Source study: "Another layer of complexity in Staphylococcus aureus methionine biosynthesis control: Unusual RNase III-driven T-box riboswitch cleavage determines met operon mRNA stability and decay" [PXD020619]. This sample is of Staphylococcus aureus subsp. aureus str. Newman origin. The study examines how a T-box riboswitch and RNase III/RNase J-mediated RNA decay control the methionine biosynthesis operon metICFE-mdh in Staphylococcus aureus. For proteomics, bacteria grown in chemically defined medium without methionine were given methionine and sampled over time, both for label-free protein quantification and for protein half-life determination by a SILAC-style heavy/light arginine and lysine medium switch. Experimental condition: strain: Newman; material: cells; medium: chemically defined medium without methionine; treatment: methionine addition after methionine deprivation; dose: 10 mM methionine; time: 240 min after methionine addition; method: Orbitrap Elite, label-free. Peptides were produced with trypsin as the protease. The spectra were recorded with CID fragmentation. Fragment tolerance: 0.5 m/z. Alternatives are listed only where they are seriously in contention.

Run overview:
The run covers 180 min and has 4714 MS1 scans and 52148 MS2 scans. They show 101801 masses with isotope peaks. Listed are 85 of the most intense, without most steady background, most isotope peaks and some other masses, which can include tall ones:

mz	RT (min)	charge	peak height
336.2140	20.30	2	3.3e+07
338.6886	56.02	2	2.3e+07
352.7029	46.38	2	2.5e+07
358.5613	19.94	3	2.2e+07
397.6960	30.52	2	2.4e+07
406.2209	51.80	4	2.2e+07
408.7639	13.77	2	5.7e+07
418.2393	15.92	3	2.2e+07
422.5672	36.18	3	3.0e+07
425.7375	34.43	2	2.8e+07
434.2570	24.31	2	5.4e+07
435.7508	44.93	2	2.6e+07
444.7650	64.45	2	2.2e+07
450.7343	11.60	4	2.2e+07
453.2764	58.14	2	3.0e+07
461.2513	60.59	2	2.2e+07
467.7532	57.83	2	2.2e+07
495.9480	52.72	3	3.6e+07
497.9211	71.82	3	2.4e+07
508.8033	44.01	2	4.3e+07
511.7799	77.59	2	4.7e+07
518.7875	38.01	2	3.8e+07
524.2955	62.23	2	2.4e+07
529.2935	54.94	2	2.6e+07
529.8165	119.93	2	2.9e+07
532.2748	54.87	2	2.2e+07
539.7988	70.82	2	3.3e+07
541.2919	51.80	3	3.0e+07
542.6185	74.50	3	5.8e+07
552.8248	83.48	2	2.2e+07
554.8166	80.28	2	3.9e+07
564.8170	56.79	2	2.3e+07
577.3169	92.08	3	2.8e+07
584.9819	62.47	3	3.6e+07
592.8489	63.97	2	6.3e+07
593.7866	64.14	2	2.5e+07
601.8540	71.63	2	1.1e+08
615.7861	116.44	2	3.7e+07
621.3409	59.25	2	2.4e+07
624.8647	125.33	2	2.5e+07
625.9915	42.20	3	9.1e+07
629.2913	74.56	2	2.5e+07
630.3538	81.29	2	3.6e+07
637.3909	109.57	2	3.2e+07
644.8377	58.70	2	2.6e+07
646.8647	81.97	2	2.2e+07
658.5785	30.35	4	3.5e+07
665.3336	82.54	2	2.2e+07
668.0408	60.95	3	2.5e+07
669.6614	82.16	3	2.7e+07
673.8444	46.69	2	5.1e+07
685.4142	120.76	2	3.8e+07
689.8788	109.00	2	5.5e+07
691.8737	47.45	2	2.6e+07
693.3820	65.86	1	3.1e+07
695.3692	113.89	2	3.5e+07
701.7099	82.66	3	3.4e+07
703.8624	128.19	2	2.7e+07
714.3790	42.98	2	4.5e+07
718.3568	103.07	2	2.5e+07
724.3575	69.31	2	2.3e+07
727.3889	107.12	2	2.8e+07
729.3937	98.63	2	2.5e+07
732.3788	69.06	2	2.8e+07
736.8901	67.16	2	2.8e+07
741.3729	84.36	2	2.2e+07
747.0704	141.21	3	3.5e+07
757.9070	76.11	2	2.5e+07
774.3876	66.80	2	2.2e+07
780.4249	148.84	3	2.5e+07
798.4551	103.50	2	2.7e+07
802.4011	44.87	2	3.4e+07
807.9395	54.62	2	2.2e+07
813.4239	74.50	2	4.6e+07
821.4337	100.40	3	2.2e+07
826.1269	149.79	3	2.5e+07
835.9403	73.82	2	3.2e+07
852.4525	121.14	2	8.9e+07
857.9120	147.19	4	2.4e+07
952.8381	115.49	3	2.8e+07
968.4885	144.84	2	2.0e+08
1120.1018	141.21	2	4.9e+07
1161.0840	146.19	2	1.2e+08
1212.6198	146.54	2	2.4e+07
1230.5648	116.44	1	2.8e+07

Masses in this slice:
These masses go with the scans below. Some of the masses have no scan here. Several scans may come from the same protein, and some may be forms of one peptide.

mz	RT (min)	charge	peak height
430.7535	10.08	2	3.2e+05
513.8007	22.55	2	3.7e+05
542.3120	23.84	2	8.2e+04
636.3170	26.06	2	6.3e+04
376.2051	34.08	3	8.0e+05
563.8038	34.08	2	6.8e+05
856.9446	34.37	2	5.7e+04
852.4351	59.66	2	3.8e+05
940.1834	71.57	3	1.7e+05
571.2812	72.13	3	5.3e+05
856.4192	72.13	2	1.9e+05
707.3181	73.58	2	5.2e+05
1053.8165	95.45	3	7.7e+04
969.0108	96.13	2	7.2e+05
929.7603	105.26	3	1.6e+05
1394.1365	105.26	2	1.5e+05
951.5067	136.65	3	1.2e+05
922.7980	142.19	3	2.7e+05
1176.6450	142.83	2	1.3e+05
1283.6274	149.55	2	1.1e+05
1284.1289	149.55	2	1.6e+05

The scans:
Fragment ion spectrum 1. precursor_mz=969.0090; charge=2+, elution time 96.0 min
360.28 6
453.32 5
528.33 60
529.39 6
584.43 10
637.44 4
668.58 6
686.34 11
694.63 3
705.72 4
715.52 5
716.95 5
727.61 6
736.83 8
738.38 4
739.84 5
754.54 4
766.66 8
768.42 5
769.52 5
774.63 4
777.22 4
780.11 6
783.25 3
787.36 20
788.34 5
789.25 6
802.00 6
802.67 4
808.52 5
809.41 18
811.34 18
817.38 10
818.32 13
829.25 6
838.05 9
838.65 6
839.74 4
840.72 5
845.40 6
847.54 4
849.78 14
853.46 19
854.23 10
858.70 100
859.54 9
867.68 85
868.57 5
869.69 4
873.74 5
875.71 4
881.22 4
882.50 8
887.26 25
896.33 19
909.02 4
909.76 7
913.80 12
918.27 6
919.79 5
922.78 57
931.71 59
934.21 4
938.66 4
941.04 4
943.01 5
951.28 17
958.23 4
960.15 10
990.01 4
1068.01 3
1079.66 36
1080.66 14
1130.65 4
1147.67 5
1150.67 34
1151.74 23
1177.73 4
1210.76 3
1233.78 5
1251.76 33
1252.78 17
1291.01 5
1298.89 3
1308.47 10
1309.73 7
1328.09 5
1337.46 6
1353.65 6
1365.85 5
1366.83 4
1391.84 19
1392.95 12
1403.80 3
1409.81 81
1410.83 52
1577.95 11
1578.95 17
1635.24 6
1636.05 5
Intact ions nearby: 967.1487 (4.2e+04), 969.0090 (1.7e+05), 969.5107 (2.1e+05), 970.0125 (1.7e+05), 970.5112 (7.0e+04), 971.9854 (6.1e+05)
Ranking: no reliable match

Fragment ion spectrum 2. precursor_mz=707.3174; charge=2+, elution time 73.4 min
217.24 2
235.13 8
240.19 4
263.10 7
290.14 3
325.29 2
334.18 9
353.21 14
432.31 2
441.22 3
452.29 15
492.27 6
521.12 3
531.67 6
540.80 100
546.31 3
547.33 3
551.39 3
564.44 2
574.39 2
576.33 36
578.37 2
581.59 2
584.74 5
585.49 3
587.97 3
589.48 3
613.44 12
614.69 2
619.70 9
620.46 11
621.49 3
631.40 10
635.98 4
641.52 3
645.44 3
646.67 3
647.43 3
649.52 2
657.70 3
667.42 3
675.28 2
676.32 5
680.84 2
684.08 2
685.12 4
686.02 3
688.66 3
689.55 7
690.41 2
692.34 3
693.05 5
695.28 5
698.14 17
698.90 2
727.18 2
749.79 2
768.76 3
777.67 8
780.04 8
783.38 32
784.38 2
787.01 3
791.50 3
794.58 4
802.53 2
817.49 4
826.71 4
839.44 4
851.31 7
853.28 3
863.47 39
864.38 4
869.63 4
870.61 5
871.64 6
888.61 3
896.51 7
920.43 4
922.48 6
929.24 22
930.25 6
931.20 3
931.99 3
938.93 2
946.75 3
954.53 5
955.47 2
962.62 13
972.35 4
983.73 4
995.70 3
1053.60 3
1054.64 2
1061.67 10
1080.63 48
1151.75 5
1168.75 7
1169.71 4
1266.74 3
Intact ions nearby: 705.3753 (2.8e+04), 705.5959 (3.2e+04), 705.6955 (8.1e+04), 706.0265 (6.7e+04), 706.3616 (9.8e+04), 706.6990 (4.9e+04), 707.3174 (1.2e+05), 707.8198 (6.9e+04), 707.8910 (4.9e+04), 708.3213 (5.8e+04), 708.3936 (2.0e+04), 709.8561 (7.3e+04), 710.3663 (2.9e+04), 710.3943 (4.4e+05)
Ranking:
- DFAPSIYQSDDR (prob. 99%)
Source protein: Iron-sulfur cluster carrier protein (NWMN_2067, A0A0H3K9T9)
Peak identities: 290.14 is y(2); 492.27 is y(4); 620.46 is y(5); 783.38 is y(6); 896.51 is y(7); 1080.63 is y(9); 540.80 is y(9) 2+; 576.33 is y(10) 2+; 263.10 is b(2); 334.18 is b(3); 631.40 is b(6); 794.58 is b(7); 922.48 is b(8); 613.44 is b(6)-H2O; 235.13 is a(2); 698.14 is p-H2O 2+; 621.49 is y(5) 13C; 784.38 is y(6) 13C

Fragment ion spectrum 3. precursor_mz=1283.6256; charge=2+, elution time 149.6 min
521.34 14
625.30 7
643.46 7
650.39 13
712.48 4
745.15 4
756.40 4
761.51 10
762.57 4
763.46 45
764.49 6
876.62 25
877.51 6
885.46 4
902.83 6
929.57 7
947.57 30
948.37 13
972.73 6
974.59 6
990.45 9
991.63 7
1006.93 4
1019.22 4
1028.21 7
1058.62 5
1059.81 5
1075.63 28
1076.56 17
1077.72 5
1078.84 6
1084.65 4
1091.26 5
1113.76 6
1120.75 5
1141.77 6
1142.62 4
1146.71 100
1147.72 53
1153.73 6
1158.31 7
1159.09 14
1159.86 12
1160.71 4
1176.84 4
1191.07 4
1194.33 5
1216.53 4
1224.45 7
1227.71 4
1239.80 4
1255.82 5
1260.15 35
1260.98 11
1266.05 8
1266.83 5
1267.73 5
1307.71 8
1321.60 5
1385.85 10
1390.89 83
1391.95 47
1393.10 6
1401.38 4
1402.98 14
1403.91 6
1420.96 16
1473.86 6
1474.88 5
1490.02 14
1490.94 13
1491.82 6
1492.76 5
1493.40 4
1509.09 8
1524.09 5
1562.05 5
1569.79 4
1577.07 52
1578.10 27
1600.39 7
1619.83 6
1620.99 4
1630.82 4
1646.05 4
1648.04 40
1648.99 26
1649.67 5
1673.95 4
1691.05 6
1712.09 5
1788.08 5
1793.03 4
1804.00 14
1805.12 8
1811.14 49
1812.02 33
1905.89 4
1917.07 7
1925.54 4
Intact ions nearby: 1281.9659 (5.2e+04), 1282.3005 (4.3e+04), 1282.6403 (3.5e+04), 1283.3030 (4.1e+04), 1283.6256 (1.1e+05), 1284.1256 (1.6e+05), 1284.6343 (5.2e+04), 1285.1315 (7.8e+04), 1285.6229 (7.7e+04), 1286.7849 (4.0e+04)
Ranking:
- IGQDNDIYASVMIAQAILESDSGR (prob. 99%)
Source protein: N-acetylmuramoyl-L-alanine amidase domain protein (NWMN_2543, A0A0H3KJ61)
Peak identities: 521.34 is y(5); 650.39 is y(6); 763.46 is y(7); 876.62 is y(8); 947.57 is y(9); 1075.63 is y(10); 1146.71 is y(11); 1260.15 is y(12); 1390.89 is y(13); 1490.02 is y(14); 1577.07 is y(15); 1648.04 is y(16); 1811.14 is y(17); 643.46 is b(6); 756.40 is b(7); 990.45 is b(9); 1176.84 is b(11); 1307.71 is b(12); 1420.96 is b(13); 1619.83 is b(15); 1691.05 is b(16); 1804.00 is b(17); 1917.07 is b(18); 929.57 is y(9)-H2O; 1058.62 is y(10)-NH3; 1793.03 is y(17)-H2O; 625.30 is b(6)-H2O; 972.73 is b(9)-H2O; 1402.98 is b(13)-H2O; 1473.86 is b(14)-H2O; 1673.95 is b(16)-NH3; 764.49 is y(7) 13C; 877.51 is y(8) 13C; 1076.56 is y(10) 13C; 1147.72 is y(11) 13C; 1260.98 is y(12) 13C; 1391.95 is y(13) 13C; 1490.94 is y(14) 13C; 1578.10 is y(15) 13C; 1620.99 is b(15) 13C; 1648.99 is y(16) 13C; 1805.12 is b(17) 13C; 1812.02 is y(17) 13C

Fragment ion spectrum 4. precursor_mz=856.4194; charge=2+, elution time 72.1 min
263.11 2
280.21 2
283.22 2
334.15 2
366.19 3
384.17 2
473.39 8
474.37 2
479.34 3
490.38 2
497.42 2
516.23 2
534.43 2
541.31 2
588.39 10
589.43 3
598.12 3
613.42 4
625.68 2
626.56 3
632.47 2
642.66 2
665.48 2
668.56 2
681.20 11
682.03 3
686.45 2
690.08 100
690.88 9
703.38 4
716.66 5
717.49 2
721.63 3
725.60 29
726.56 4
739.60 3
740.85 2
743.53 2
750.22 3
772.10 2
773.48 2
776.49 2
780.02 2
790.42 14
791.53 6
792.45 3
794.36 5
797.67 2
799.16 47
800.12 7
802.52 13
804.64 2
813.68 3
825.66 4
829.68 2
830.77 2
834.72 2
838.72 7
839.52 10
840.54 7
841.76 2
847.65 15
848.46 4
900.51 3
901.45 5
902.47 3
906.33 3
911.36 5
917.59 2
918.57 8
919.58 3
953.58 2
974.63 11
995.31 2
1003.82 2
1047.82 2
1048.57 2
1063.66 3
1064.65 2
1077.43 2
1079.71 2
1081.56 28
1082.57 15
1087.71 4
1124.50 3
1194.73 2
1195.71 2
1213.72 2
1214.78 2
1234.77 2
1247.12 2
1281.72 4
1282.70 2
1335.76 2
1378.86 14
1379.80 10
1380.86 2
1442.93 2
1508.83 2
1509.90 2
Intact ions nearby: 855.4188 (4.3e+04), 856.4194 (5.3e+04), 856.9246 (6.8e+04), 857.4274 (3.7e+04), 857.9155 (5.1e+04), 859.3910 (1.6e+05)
Compared with scan 2, this peptide measures about 298.20 Da heavier. The peaks in common include that scan's b(3) and b(7). Shifted by that mass: that scan's y(2) to 588.39 (y(5) here), y(4) to 790.42 (y(7) here), y(5) to 918.57 (y(8) here), y(6) to 1081.56 (y(9) here), y(7) to 1194.73 (y(10) here).
Ranking:
- DFAPSIYQSDDRLGK (prob. 99%)
Source protein: Iron-sulfur cluster carrier protein (NWMN_2067, A0A0H3K9T9)
Peak identities: 473.39 is y(4); 588.39 is y(5); 703.38 is y(6); 790.42 is y(7); 918.57 is y(8); 1081.56 is y(9); 1194.73 is y(10); 1281.72 is y(11); 1378.86 is y(12); 690.08 is y(12) 2+; 725.60 is y(13) 2+; 799.16 is y(14) 2+; 334.15 is b(3); 794.36 is b(7); 1124.50 is b(10); 1508.83 is b(13); 686.45 is y(6)-NH3; 900.51 is y(8)-H2O; 901.45 is y(8)-NH3; 1063.66 is y(9)-H2O; 613.42 is b(6)-H2O; 776.49 is b(7)-H2O; 847.65 is p-H2O 2+; 474.37 is y(4) 13C; 589.43 is y(5) 13C; 791.53 is y(7) 13C; 902.47 is y(8)-NH3 13C; 919.58 is y(8) 13C; 1064.65 is y(9)-H2O 13C; 1082.57 is y(9) 13C; 1282.70 is y(11) 13C; 1379.80 is y(12) 13C; 1509.90 is b(13) 13C

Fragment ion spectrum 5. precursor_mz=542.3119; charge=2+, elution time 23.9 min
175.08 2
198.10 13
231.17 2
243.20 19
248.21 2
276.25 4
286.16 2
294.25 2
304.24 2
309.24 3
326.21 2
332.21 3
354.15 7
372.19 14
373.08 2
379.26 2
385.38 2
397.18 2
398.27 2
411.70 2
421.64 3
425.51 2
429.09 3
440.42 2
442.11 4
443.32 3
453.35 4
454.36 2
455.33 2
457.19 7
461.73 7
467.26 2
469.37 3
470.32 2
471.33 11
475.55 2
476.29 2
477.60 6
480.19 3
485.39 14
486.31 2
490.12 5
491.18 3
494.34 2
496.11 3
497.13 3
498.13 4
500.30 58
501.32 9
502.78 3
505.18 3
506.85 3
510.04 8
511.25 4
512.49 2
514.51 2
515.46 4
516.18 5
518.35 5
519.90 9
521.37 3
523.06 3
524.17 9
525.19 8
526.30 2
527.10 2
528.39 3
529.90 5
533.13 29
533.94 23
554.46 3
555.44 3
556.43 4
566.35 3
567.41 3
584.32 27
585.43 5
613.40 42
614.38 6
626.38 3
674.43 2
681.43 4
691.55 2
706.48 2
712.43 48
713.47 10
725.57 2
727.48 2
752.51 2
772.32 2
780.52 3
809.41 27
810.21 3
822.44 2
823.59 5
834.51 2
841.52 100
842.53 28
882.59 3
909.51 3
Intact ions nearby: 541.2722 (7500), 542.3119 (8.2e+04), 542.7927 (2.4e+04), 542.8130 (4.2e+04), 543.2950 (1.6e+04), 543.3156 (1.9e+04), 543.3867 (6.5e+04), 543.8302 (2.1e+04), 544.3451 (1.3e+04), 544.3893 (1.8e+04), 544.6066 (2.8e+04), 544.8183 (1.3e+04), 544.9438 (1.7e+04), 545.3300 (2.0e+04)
Ranking:
- (cam)-GKEVIPVER (prob. 75%)
- GK(cam)EVIPVER (prob. 5%)
- none of these (prob. 20%)
Source protein: Iron-sulfur cluster carrier protein (NWMN_2067, A0A0H3K9T9), if the peptide is right
Peak identities, taking the likeliest candidate: 500.30 is y(4); 613.40 is y(5); 712.43 is y(6); 841.52 is y(7); 485.39 is y(8) 2+; 243.20 is b(2); 372.19 is b(3); 471.33 is b(4); 584.32 is b(5); 681.43 is b(6); 780.52 is b(7); 909.51 is b(8); 286.16 is y(2)-H2O; 354.15 is b(3)-H2O; 453.35 is b(4)-H2O; 566.35 is b(5)-H2O; 533.13 is p-H2O 2+; 373.08 is b(3) 13C; 501.32 is y(4) 13C; 585.43 is b(5) 13C; 614.38 is y(5) 13C; 713.47 is y(6) 13C; 842.53 is y(7) 13C

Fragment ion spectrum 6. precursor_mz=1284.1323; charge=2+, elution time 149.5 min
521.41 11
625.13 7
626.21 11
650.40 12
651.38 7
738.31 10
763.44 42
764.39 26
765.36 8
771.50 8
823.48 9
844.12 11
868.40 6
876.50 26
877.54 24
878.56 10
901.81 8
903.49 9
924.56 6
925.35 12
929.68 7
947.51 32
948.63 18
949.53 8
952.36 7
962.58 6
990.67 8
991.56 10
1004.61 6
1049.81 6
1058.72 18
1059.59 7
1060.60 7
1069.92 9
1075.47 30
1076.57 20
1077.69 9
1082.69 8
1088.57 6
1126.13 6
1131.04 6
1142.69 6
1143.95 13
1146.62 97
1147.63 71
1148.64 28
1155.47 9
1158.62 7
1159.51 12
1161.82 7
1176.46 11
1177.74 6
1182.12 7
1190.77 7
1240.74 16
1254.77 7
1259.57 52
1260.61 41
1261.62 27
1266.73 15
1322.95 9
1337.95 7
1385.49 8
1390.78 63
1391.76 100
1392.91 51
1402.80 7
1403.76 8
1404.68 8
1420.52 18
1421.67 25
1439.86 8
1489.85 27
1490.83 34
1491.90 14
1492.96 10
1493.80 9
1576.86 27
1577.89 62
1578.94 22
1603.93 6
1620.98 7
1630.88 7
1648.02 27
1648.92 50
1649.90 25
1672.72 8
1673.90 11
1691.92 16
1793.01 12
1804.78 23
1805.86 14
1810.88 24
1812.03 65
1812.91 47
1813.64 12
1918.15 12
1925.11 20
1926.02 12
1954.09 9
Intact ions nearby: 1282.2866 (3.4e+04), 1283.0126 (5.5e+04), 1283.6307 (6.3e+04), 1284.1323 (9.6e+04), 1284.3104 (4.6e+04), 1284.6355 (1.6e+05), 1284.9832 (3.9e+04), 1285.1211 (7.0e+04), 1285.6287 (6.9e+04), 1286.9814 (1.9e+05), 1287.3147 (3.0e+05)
Compared with scan 3, the neutral mass is about 1.01 Da heavier. The peaks in common include scan 3's b(9), y(5), y(6), y(7), y(8) and y(9).
Ranking:
- IGQDNDIYASVMIAQ(deam)AILESDSGR (prob. 85%)
- none of these (prob. 15%)
Source protein: N-acetylmuramoyl-L-alanine amidase domain protein (NWMN_2543, A0A0H3KJ61)
Peak identities: 521.41 is y(5); 650.40 is y(6); 763.44 is y(7); 876.50 is y(8); 947.51 is y(9); 1076.57 is y(10); 1391.76 is y(13); 1490.83 is y(14); 1577.89 is y(15); 1648.92 is y(16); 1812.03 is y(17); 1925.11 is y(18); 990.67 is b(9); 1620.98 is b(15); 1691.92 is b(16); 1918.15 is b(18); 929.68 is y(9)-H2O; 1630.88 is y(16)-H2O; 1126.13 is y(21)-H2O 2+; 626.21 is b(6)-NH3; 738.31 is b(7)-H2O; 1060.60 is b(10)-NH3; 1158.62 is b(11)-H2O; 1159.51 is b(11)-NH3; 1402.80 is b(13)-H2O; 1403.76 is b(13)-NH3; 1603.93 is b(15)-NH3; 1673.90 is b(16)-H2O; 962.58 is a(9); 764.39 is y(7) 13C; 948.63 is y(9) 13C; 1077.69 is y(10) 13C; 1392.91 is y(13) 13C; 1404.68 is b(13)-NH3 13C; 1491.90 is y(14) 13C; 1578.94 is y(15) 13C; 1649.90 is y(16) 13C; 1812.91 is y(17) 13C; 1926.02 is y(18) 13C

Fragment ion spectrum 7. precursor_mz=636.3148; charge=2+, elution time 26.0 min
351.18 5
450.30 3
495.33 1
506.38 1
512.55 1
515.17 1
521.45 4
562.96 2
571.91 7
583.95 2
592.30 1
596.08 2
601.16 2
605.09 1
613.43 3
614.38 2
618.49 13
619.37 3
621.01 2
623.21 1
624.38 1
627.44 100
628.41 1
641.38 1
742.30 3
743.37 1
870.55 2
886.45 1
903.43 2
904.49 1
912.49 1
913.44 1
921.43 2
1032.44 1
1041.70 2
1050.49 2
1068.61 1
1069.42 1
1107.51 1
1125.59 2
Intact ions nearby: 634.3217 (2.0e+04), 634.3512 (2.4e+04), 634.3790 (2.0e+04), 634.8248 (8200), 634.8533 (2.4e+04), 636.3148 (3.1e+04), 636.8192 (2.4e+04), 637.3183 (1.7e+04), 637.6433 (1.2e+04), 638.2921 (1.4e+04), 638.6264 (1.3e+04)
Ranking:
- ETGNKEYVFGK (prob. 99%)
Source protein: Iron-sulfur cluster carrier protein (NWMN_2067, A0A0H3K9T9)
Peak identities: 351.18 is y(3); 450.30 is y(4); 613.43 is y(5); 742.30 is y(6); 870.55 is y(7); 521.45 is y(9) 2+; 571.91 is y(10) 2+; 921.43 is b(8); 903.43 is b(8)-H2O; 627.44 is p-H2O 2+; 743.37 is y(6) 13C

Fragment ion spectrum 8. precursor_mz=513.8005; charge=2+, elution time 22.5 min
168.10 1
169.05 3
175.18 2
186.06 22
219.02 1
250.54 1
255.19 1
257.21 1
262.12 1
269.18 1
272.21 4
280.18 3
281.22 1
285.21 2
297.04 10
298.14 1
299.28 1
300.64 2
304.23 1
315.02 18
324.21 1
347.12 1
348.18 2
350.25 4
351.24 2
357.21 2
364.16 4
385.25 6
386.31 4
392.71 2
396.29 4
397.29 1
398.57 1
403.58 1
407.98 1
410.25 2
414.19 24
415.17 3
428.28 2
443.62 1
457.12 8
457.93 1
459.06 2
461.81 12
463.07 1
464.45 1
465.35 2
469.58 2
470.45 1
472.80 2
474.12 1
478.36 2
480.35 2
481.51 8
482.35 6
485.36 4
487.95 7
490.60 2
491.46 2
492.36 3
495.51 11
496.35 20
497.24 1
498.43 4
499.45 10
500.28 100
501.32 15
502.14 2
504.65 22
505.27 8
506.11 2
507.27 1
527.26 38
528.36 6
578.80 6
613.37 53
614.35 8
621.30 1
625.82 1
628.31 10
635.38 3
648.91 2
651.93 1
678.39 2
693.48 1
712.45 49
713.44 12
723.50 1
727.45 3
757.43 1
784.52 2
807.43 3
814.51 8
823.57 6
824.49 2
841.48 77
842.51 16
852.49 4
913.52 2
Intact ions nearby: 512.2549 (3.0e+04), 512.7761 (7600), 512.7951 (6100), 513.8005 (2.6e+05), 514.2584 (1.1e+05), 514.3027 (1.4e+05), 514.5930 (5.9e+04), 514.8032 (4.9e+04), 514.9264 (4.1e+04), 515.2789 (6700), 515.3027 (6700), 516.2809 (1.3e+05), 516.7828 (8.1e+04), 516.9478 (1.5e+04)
Ranking:
- GKEVIPVER (prob. 99%)
Source protein: Iron-sulfur cluster carrier protein (NWMN_2067, A0A0H3K9T9)
Peak identities: 500.28 is y(4); 613.37 is y(5); 712.45 is y(6); 841.48 is y(7); 485.36 is y(8) 2+; 186.06 is b(2); 315.02 is b(3); 414.19 is b(4); 527.26 is b(5); 852.49 is b(8); 385.25 is y(3)-H2O; 169.05 is b(2)-NH3; 297.04 is b(3)-H2O; 396.29 is b(4)-H2O; 504.65 is p-H2O 2+; 397.29 is b(4)-H2O 13C; 415.17 is b(4) 13C; 501.32 is y(4) 13C; 528.36 is b(5) 13C; 614.35 is y(5) 13C; 713.44 is y(6) 13C; 842.51 is y(7) 13C

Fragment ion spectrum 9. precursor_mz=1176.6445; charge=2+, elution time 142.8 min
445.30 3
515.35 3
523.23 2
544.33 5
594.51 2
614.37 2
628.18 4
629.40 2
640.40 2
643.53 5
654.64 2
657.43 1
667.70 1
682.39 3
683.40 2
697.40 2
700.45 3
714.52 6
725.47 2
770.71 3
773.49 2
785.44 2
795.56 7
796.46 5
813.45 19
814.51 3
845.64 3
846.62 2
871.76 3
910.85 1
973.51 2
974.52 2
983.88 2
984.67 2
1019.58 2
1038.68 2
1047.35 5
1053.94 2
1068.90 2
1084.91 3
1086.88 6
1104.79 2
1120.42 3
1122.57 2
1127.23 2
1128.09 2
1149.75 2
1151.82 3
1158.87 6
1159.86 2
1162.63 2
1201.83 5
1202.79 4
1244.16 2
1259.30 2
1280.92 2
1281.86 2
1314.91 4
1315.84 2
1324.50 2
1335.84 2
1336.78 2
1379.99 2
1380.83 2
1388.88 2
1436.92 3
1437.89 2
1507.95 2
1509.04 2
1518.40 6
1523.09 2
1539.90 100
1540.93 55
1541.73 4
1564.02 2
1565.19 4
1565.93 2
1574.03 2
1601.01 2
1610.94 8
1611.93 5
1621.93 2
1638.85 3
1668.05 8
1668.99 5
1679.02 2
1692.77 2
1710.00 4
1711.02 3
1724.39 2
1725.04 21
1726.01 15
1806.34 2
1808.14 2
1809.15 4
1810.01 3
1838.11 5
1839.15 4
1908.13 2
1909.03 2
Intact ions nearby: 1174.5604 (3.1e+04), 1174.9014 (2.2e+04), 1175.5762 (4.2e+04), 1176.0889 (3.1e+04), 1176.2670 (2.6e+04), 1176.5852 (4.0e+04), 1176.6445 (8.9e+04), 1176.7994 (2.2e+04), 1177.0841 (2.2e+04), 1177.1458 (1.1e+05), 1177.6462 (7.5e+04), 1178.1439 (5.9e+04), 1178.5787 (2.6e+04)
Ranking:
- LAMAQLGGAPQLDLQMAVVNALK (prob. 99%)
Source protein: Iron-sulfur cluster carrier protein (NWMN_2067, A0A0H3K9T9)
Peak identities: 445.30 is y(4); 544.33 is y(5); 643.53 is y(6); 845.64 is y(8); 973.51 is y(9); 1086.88 is y(10); 1201.83 is y(11); 1314.91 is y(12); 1539.90 is y(14); 770.71 is y(14) 2+; 1668.05 is y(16); 1725.04 is y(17); 1838.11 is y(18); 983.88 is y(19) 2+; 1084.91 is y(21) 2+; 1120.42 is y(22) 2+; 515.35 is b(5); 813.45 is b(9); 1038.68 is b(11); 1151.82 is b(12); 1379.99 is b(14); 1507.95 is b(15); 1638.85 is b(16); 1710.00 is b(17); 1809.15 is b(18); 1908.13 is b(19); 795.56 is b(9)-H2O; 1621.93 is b(16)-NH3; 814.51 is b(9) 13C; 846.62 is y(8) 13C; 1202.79 is y(11) 13C; 1315.84 is y(12) 13C; 1380.83 is b(14) 13C; 1509.04 is b(15) 13C; 1540.93 is y(14) 13C; 1668.99 is y(16) 13C; 1711.02 is b(17) 13C; 1726.01 is y(17) 13C; 1810.01 is b(18) 13C; 1839.15 is y(18) 13C; 1909.03 is b(19) 13C

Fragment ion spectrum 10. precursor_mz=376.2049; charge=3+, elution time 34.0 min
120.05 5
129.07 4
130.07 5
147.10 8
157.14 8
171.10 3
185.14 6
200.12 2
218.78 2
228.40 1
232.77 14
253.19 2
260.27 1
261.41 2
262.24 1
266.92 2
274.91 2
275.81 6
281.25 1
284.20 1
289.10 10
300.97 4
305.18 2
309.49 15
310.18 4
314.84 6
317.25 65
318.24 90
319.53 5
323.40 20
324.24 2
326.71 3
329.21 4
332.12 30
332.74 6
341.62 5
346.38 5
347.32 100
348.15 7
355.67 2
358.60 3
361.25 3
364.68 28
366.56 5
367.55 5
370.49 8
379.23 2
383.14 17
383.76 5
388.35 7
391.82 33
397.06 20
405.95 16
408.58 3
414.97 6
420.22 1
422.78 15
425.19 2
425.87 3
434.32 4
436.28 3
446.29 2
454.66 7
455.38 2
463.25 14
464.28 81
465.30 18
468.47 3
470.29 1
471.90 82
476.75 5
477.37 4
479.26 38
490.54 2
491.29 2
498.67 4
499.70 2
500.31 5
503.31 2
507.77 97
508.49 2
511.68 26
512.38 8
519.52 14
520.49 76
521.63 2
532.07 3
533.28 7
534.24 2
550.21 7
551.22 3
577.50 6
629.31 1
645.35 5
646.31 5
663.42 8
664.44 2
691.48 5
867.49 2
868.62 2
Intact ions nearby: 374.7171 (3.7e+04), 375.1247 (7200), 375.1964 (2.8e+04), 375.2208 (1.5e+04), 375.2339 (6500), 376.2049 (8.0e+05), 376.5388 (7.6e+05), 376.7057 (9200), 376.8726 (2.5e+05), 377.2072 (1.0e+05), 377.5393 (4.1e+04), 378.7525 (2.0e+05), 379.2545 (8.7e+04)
Ranking:
- SPNHNLFGIK (prob. 99%)
Source protein: N-acetylmuramoyl-L-alanine amidase domain protein (NWMN_2543, A0A0H3KJ61)
Peak identities: 147.10 is y(1); 317.25 is y(3); 464.28 is y(4); 232.77 is y(4) 2+; 577.50 is y(5); 289.10 is y(5) 2+; 691.48 is y(6); 471.90 is y(8) 2+; 520.49 is y(9) 2+; 347.32 is y(9) 3+; 185.14 is b(2); 436.28 is b(4); 550.21 is b(5); 663.42 is b(6); 332.12 is b(6) 2+; 405.95 is b(7) 2+; 323.40 is b(6)-H2O 2+; 157.14 is a(2); 397.06 is b(7)-H2O 2+ or b(7)-NH3 2+; 120.05 is Imm-F; 465.30 is y(4) 13C; 551.22 is b(5) 13C; 664.44 is b(6) 13C

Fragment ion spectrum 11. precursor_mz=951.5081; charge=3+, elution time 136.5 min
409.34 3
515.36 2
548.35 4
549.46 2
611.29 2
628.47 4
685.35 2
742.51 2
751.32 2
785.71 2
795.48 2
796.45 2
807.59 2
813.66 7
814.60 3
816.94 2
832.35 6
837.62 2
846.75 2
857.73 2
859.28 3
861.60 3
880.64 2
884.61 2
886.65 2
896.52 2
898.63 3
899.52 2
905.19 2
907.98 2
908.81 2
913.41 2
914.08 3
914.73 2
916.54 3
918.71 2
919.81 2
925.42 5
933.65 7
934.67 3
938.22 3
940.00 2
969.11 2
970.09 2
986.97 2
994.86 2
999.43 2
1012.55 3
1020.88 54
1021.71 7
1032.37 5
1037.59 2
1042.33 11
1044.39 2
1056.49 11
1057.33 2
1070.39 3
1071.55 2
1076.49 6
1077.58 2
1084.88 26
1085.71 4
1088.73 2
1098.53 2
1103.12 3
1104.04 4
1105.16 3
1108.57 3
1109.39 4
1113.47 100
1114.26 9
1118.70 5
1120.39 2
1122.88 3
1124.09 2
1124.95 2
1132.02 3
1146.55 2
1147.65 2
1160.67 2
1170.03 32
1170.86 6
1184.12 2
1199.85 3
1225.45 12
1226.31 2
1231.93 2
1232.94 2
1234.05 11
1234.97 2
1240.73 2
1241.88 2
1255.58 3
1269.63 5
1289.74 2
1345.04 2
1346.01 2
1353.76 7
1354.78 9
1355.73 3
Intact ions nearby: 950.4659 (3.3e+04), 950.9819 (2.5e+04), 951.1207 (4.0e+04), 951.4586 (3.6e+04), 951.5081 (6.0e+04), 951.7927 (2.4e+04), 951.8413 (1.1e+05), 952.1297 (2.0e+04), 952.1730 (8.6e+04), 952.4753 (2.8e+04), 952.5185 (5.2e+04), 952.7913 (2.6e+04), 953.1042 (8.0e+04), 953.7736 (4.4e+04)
Ranking:
- LAMAQLGGAPQLDLQMAVVNALKEN(deam)GAK (prob. 65%)
- LAMAQLGGAPQLDLQMAVVN(deam)ALKENGAK (prob. 20%)
- none of these (prob. 15%)
Source protein: Iron-sulfur cluster carrier protein (NWMN_2067, A0A0H3K9T9)
Peak identities, taking the likeliest candidate: 1020.88 is y(19) 2+; 1056.49 is y(20) 2+; 1084.88 is y(21) 2+; 1113.47 is y(22) 2+; 1170.03 is y(23) 2+; 1234.05 is y(24) 2+; 628.47 is b(6); 685.35 is b(7); 1289.74 is b(25) 2+; 1353.76 is b(27) 2+; 796.45 is b(9)-NH3

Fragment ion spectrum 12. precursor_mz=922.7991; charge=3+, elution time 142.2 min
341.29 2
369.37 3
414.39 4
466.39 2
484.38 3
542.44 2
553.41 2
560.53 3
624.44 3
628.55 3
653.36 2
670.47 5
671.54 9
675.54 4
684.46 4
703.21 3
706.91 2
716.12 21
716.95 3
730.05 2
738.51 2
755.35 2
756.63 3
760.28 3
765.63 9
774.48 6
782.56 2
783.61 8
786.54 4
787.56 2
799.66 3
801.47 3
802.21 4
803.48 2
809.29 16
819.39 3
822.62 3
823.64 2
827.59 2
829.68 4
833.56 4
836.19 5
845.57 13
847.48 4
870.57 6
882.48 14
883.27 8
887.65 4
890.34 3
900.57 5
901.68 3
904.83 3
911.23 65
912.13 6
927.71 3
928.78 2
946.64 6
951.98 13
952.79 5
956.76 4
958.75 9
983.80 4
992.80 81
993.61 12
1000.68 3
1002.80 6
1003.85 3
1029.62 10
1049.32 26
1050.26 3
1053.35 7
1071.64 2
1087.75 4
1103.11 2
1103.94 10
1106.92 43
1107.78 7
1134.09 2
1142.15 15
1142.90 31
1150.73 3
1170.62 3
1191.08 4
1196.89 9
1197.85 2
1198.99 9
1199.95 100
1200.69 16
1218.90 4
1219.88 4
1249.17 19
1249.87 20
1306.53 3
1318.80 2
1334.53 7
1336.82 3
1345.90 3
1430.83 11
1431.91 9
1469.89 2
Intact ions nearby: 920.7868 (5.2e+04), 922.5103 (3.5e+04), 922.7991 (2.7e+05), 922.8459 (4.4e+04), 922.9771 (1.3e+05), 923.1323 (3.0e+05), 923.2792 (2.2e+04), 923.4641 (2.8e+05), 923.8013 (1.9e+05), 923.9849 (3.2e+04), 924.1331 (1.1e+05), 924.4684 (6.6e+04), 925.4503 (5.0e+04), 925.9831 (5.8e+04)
Ranking:
- VGLVDADIYGFSVPDMMGIDEKPGIK (prob. 99%)
Source protein: Iron-sulfur cluster carrier protein (NWMN_2067, A0A0H3K9T9)
Peak identities: 414.39 is y(4); 542.44 is y(5); 671.54 is y(6); 786.54 is y(7); 1430.83 is y(13); 716.12 is y(13) 2+; 765.63 is y(14) 2+; 809.29 is y(15) 2+; 911.23 is y(17) 2+; 992.80 is y(18) 2+; 1049.32 is y(19) 2+; 1106.92 is y(20) 2+; 1142.15 is y(21) 2+; 1199.95 is y(22) 2+; 1249.17 is y(23) 2+; 369.37 is b(4); 484.38 is b(5); 670.47 is b(7); 1336.82 is b(13); 1200.69 is y(11)-H2O; 1103.94 is b(21)-H2O 2+; 882.48 is y(16) 2+ or y(8)-NH3; 787.56 is y(7) 13C; 1431.91 is y(13) 13C

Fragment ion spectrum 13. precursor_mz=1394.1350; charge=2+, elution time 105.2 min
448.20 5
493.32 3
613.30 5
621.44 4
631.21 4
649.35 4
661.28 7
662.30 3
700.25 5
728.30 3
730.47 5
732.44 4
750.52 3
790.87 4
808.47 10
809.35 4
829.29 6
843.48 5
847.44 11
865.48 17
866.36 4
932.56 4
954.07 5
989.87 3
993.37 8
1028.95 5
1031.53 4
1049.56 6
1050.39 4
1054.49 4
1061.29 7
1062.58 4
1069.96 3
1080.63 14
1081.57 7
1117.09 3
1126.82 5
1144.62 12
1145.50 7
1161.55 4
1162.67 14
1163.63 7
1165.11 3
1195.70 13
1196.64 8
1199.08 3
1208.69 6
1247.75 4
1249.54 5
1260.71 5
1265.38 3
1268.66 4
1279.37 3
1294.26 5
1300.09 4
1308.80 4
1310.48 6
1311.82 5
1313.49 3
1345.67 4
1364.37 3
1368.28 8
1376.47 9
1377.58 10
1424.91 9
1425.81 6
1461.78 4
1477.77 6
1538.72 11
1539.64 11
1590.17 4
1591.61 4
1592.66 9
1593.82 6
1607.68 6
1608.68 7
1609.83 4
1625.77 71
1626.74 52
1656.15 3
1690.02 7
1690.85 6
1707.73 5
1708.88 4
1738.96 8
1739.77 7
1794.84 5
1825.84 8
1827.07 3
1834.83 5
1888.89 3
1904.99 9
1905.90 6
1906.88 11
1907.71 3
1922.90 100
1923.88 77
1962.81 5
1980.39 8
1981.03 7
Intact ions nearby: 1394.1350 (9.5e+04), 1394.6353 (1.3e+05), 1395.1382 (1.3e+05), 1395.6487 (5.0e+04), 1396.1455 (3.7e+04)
Ranking:
- ATSLFETDPSISNNDDSGQFNVVDSK (prob. 99%)
Source protein: N-acetylmuramoyl-L-alanine amidase domain protein (NWMN_2543, A0A0H3KJ61)
Peak identities: 448.20 is y(4); 661.28 is y(6); 808.47 is y(7); 1080.63 is y(10); 1195.70 is y(11); 1538.72 is y(14); 1625.77 is y(15); 1738.96 is y(16); 1825.84 is y(17); 1922.90 is y(18); 649.35 is b(6); 750.52 is b(7); 865.48 is b(8); 1049.56 is b(10); 1162.67 is b(11); 1477.77 is b(14); 1592.66 is b(15); 1707.73 is b(16); 1794.84 is b(17); 1062.58 is y(10)-H2O; 1607.68 is y(15)-H2O; 1904.99 is y(18)-H2O; 732.44 is b(7)-H2O; 847.44 is b(8)-H2O; 1031.53 is b(10)-H2O; 1144.62 is b(11)-H2O; 1345.67 is b(13)-H2O; 1834.83 is b(18)-NH3; 1962.81 is b(19)-NH3; 621.44 is a(6); 662.30 is y(6) 13C; 809.35 is y(7) 13C; 866.36 is b(8) 13C; 1050.39 is b(10) 13C; 1081.57 is y(10) 13C; 1145.50 is b(11)-H2O 13C; 1163.63 is b(11) 13C; 1196.64 is y(11) 13C; 1539.64 is y(14) 13C; 1593.82 is b(15) 13C; 1626.74 is y(15) 13C; 1708.88 is b(16) 13C; 1739.77 is y(16) 13C; 1923.88 is y(18) 13C

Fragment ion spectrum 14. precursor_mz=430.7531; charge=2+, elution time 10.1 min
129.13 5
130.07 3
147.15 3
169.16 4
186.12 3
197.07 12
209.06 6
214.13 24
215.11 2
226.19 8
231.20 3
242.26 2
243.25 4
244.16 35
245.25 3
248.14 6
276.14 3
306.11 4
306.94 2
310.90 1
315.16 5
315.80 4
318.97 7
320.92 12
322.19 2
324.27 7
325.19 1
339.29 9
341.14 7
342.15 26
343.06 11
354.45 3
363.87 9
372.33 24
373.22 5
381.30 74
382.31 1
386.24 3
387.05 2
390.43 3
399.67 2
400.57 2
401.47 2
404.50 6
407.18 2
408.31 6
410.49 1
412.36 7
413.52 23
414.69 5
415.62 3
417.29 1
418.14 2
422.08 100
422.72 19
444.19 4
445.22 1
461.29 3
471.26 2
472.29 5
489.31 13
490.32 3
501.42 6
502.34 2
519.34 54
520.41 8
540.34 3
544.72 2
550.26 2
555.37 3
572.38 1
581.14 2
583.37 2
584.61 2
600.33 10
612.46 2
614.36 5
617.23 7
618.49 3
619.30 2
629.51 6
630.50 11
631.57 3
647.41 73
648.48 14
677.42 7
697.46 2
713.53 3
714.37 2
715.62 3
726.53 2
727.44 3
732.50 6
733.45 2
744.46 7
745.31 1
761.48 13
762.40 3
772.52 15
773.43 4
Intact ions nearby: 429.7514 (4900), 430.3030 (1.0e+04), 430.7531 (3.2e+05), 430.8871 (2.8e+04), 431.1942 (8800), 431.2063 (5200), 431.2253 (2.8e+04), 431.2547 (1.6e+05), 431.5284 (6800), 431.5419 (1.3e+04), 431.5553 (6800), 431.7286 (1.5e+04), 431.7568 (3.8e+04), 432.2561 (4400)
Ranking:
- VNQFKPK (prob. 99%)
Source protein: Iron-sulfur cluster carrier protein (NWMN_2067, A0A0H3K9T9)
Peak identities: 147.15 is y(1); 244.16 is y(2); 372.33 is y(3); 519.34 is y(4); 647.41 is y(5); 761.48 is y(6); 381.30 is y(6) 2+; 214.13 is b(2); 342.15 is b(3); 489.31 is b(4); 129.13 is y(1)-H2O; 226.19 is y(2)-H2O; 744.46 is y(6)-NH3; 197.07 is b(2)-NH3; 471.26 is b(4)-H2O; 472.29 is b(4)-NH3; 600.33 is b(5)-NH3; 186.12 is a(2); 422.08 is p-H2O 2+; 422.72 is p-NH3 2+; 373.22 is y(3) 13C; 490.32 is b(4) 13C; 520.41 is y(4) 13C; 648.48 is y(5) 13C; 745.31 is y(6)-NH3 13C; 762.40 is y(6) 13C

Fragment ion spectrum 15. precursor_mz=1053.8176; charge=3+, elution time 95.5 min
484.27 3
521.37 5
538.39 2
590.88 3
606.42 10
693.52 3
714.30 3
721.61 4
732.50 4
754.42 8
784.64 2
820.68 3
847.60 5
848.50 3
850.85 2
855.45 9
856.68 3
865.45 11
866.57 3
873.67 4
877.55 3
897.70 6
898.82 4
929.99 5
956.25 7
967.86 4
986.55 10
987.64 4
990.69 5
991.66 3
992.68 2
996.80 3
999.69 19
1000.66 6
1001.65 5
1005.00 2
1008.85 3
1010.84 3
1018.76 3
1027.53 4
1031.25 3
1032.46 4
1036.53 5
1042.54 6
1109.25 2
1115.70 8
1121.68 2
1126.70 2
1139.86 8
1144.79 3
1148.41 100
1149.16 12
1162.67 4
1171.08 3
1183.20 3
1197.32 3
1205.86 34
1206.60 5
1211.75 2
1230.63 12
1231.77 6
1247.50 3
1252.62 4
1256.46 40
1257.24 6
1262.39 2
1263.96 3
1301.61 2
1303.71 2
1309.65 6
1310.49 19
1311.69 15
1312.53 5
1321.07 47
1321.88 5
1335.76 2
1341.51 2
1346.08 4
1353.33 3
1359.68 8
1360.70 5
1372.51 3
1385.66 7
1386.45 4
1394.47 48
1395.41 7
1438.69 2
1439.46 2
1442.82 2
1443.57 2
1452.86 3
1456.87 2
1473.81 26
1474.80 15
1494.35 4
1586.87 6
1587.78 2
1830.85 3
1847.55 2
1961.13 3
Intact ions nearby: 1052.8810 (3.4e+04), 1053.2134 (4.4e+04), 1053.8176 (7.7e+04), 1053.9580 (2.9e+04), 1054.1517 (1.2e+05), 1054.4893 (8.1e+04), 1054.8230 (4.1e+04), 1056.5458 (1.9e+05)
Ranking:
- ATSLFETDPSISNNDDSGQFNVVDSKDTR (prob. 99%)
Source protein: N-acetylmuramoyl-L-alanine amidase domain protein (NWMN_2543, A0A0H3KJ61)
Peak identities: 606.42 is y(5); 999.69 is y(18) 2+; 1148.41 is y(21) 2+; 1205.86 is y(22) 2+; 1256.46 is y(23) 2+; 1394.47 is y(25) 2+; 1494.35 is y(27) 2+; 865.45 is b(8); 1139.86 is y(21)-NH3 2+; 1321.07 is b(25) 2+ or y(24) 2+; 866.57 is b(8) 13C

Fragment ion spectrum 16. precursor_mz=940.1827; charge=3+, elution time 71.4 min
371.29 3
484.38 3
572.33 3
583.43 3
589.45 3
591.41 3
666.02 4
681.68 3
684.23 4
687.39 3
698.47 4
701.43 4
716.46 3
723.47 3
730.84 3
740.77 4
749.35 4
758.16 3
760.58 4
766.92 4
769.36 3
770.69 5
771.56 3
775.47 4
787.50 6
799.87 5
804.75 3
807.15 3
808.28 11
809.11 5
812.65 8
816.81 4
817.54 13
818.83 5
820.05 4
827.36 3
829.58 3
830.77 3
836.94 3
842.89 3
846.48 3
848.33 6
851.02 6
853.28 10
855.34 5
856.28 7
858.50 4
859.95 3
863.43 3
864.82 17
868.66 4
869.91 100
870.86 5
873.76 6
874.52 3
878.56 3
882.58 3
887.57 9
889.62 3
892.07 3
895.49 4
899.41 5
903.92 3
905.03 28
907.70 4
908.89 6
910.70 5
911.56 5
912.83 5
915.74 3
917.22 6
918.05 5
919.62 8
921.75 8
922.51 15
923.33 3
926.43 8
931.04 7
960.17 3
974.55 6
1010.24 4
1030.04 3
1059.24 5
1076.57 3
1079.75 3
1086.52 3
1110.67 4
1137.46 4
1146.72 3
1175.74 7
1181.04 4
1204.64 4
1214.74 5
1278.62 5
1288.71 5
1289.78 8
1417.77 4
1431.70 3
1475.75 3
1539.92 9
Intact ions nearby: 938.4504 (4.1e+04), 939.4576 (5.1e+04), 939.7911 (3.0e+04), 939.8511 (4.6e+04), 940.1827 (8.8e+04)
Ranking: no reliable match

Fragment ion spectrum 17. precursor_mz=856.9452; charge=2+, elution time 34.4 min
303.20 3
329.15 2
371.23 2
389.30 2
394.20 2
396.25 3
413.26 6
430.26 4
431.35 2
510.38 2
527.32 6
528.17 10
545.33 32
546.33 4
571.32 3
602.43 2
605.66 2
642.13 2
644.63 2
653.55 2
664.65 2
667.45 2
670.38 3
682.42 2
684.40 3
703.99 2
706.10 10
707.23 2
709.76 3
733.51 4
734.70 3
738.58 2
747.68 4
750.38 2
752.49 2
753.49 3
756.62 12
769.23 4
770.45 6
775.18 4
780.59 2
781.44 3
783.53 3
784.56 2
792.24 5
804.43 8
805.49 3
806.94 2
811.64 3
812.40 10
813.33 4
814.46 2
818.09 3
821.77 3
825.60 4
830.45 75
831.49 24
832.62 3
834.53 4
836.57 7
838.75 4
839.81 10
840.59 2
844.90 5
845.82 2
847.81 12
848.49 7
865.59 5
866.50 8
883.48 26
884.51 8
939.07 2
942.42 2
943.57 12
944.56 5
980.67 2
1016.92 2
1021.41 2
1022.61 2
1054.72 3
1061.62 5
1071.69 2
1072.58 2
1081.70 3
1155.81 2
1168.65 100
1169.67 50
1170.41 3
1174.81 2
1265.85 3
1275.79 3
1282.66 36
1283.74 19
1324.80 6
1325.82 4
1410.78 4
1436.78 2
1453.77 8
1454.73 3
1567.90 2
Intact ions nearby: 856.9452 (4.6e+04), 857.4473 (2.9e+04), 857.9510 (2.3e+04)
Ranking:
- SNTKNPQLPTQDELK (prob. 99%)
Source protein: N-acetylmuramoyl-L-alanine amidase domain protein (NWMN_2543, A0A0H3KJ61)
Peak identities: 389.30 is y(3); 733.51 is y(6); 830.45 is y(7); 943.57 is y(8); 1071.69 is y(9); 1168.65 is y(10); 1282.66 is y(11); 1410.78 is y(12); 706.10 is y(12) 2+; 756.62 is y(13) 2+; 303.20 is b(3); 545.33 is b(5); 770.45 is b(7); 883.48 is b(8); 980.67 is b(9); 1081.70 is b(10); 1324.80 is b(12); 1453.77 is b(13); 812.40 is y(7)-H2O; 413.26 is b(4)-H2O; 527.32 is b(5)-H2O; 528.17 is b(5)-NH3; 752.49 is b(7)-H2O; 753.49 is b(7)-NH3; 865.59 is b(8)-H2O; 866.50 is b(8)-NH3; 847.81 is p-H2O 2+; 546.33 is b(5) 13C; 813.33 is y(7)-H2O 13C; 831.49 is y(7) 13C; 884.51 is b(8) 13C; 944.56 is y(8) 13C; 1072.58 is y(9) 13C; 1169.67 is y(10) 13C; 1283.74 is y(11) 13C; 1325.82 is b(12) 13C; 1454.73 is b(13) 13C

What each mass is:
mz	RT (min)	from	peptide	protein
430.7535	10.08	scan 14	VNQFKPK	Iron-sulfur cluster carrier protein (A0A0H3K9T9)
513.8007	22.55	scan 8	GKEVIPVER	Iron-sulfur cluster carrier protein (A0A0H3K9T9)
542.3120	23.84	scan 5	(cam)-GKEVIPVER (uncertain)	Iron-sulfur cluster carrier protein (A0A0H3K9T9), if the peptide is right
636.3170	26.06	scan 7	ETGNKEYVFGK	Iron-sulfur cluster carrier protein (A0A0H3K9T9)
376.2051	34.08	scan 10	SPNHNLFGIK	N-acetylmuramoyl-L-alanine amidase domain protein (A0A0H3KJ61)
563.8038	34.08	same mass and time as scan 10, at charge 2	SPNHNLFGIK	N-acetylmuramoyl-L-alanine amidase domain protein (A0A0H3KJ61)
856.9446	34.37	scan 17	SNTKNPQLPTQDELK	N-acetylmuramoyl-L-alanine amidase domain protein (A0A0H3KJ61)
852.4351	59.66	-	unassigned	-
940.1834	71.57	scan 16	unassigned	-
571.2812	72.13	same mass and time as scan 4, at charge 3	DFAPSIYQSDDRLGK	Iron-sulfur cluster carrier protein (A0A0H3K9T9)
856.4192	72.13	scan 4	DFAPSIYQSDDRLGK	Iron-sulfur cluster carrier protein (A0A0H3K9T9)
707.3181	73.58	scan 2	DFAPSIYQSDDR	Iron-sulfur cluster carrier protein (A0A0H3K9T9)
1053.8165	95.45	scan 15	ATSLFETDPSISNNDDSGQFNVVDSKDTR	N-acetylmuramoyl-L-alanine amidase domain protein (A0A0H3KJ61)
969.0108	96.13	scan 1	unassigned	-
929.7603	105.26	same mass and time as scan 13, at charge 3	ATSLFETDPSISNNDDSGQFNVVDSK	N-acetylmuramoyl-L-alanine amidase domain protein (A0A0H3KJ61)
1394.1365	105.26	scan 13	ATSLFETDPSISNNDDSGQFNVVDSK	N-acetylmuramoyl-L-alanine amidase domain protein (A0A0H3KJ61)
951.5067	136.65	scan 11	LAMAQLGGAPQLDLQMAVVNALKEN(deam)GAK (site uncertain)	Iron-sulfur cluster carrier protein (A0A0H3K9T9)
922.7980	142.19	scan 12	VGLVDADIYGFSVPDMMGIDEKPGIK	Iron-sulfur cluster carrier protein (A0A0H3K9T9)
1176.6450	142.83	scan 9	LAMAQLGGAPQLDLQMAVVNALK	Iron-sulfur cluster carrier protein (A0A0H3K9T9)
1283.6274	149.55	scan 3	IGQDNDIYASVMIAQAILESDSGR	N-acetylmuramoyl-L-alanine amidase domain protein (A0A0H3KJ61)
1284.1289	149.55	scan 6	IGQDNDIYASVMIAQ(deam)AILESDSGR	N-acetylmuramoyl-L-alanine amidase domain protein (A0A0H3KJ61)

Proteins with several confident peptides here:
- Scans 2, 4, 7, 8, 9, 11, 12 and 14: 8 peptides of Iron-sulfur cluster carrier protein (NWMN_2067, A0A0H3K9T9). These scans cover residues 45-72, 86-92, 142-176, 286-296 and 325-339 of its 354 residues. Scan 5 may belong here too.
- Scans 3, 6, 10, 13, 15 and 17: 5 peptides of N-acetylmuramoyl-L-alanine amidase domain protein (NWMN_2543, A0A0H3KJ61). These scans cover residues 259-273, 293-321, 334-357 and 363-372 of its 619 residues.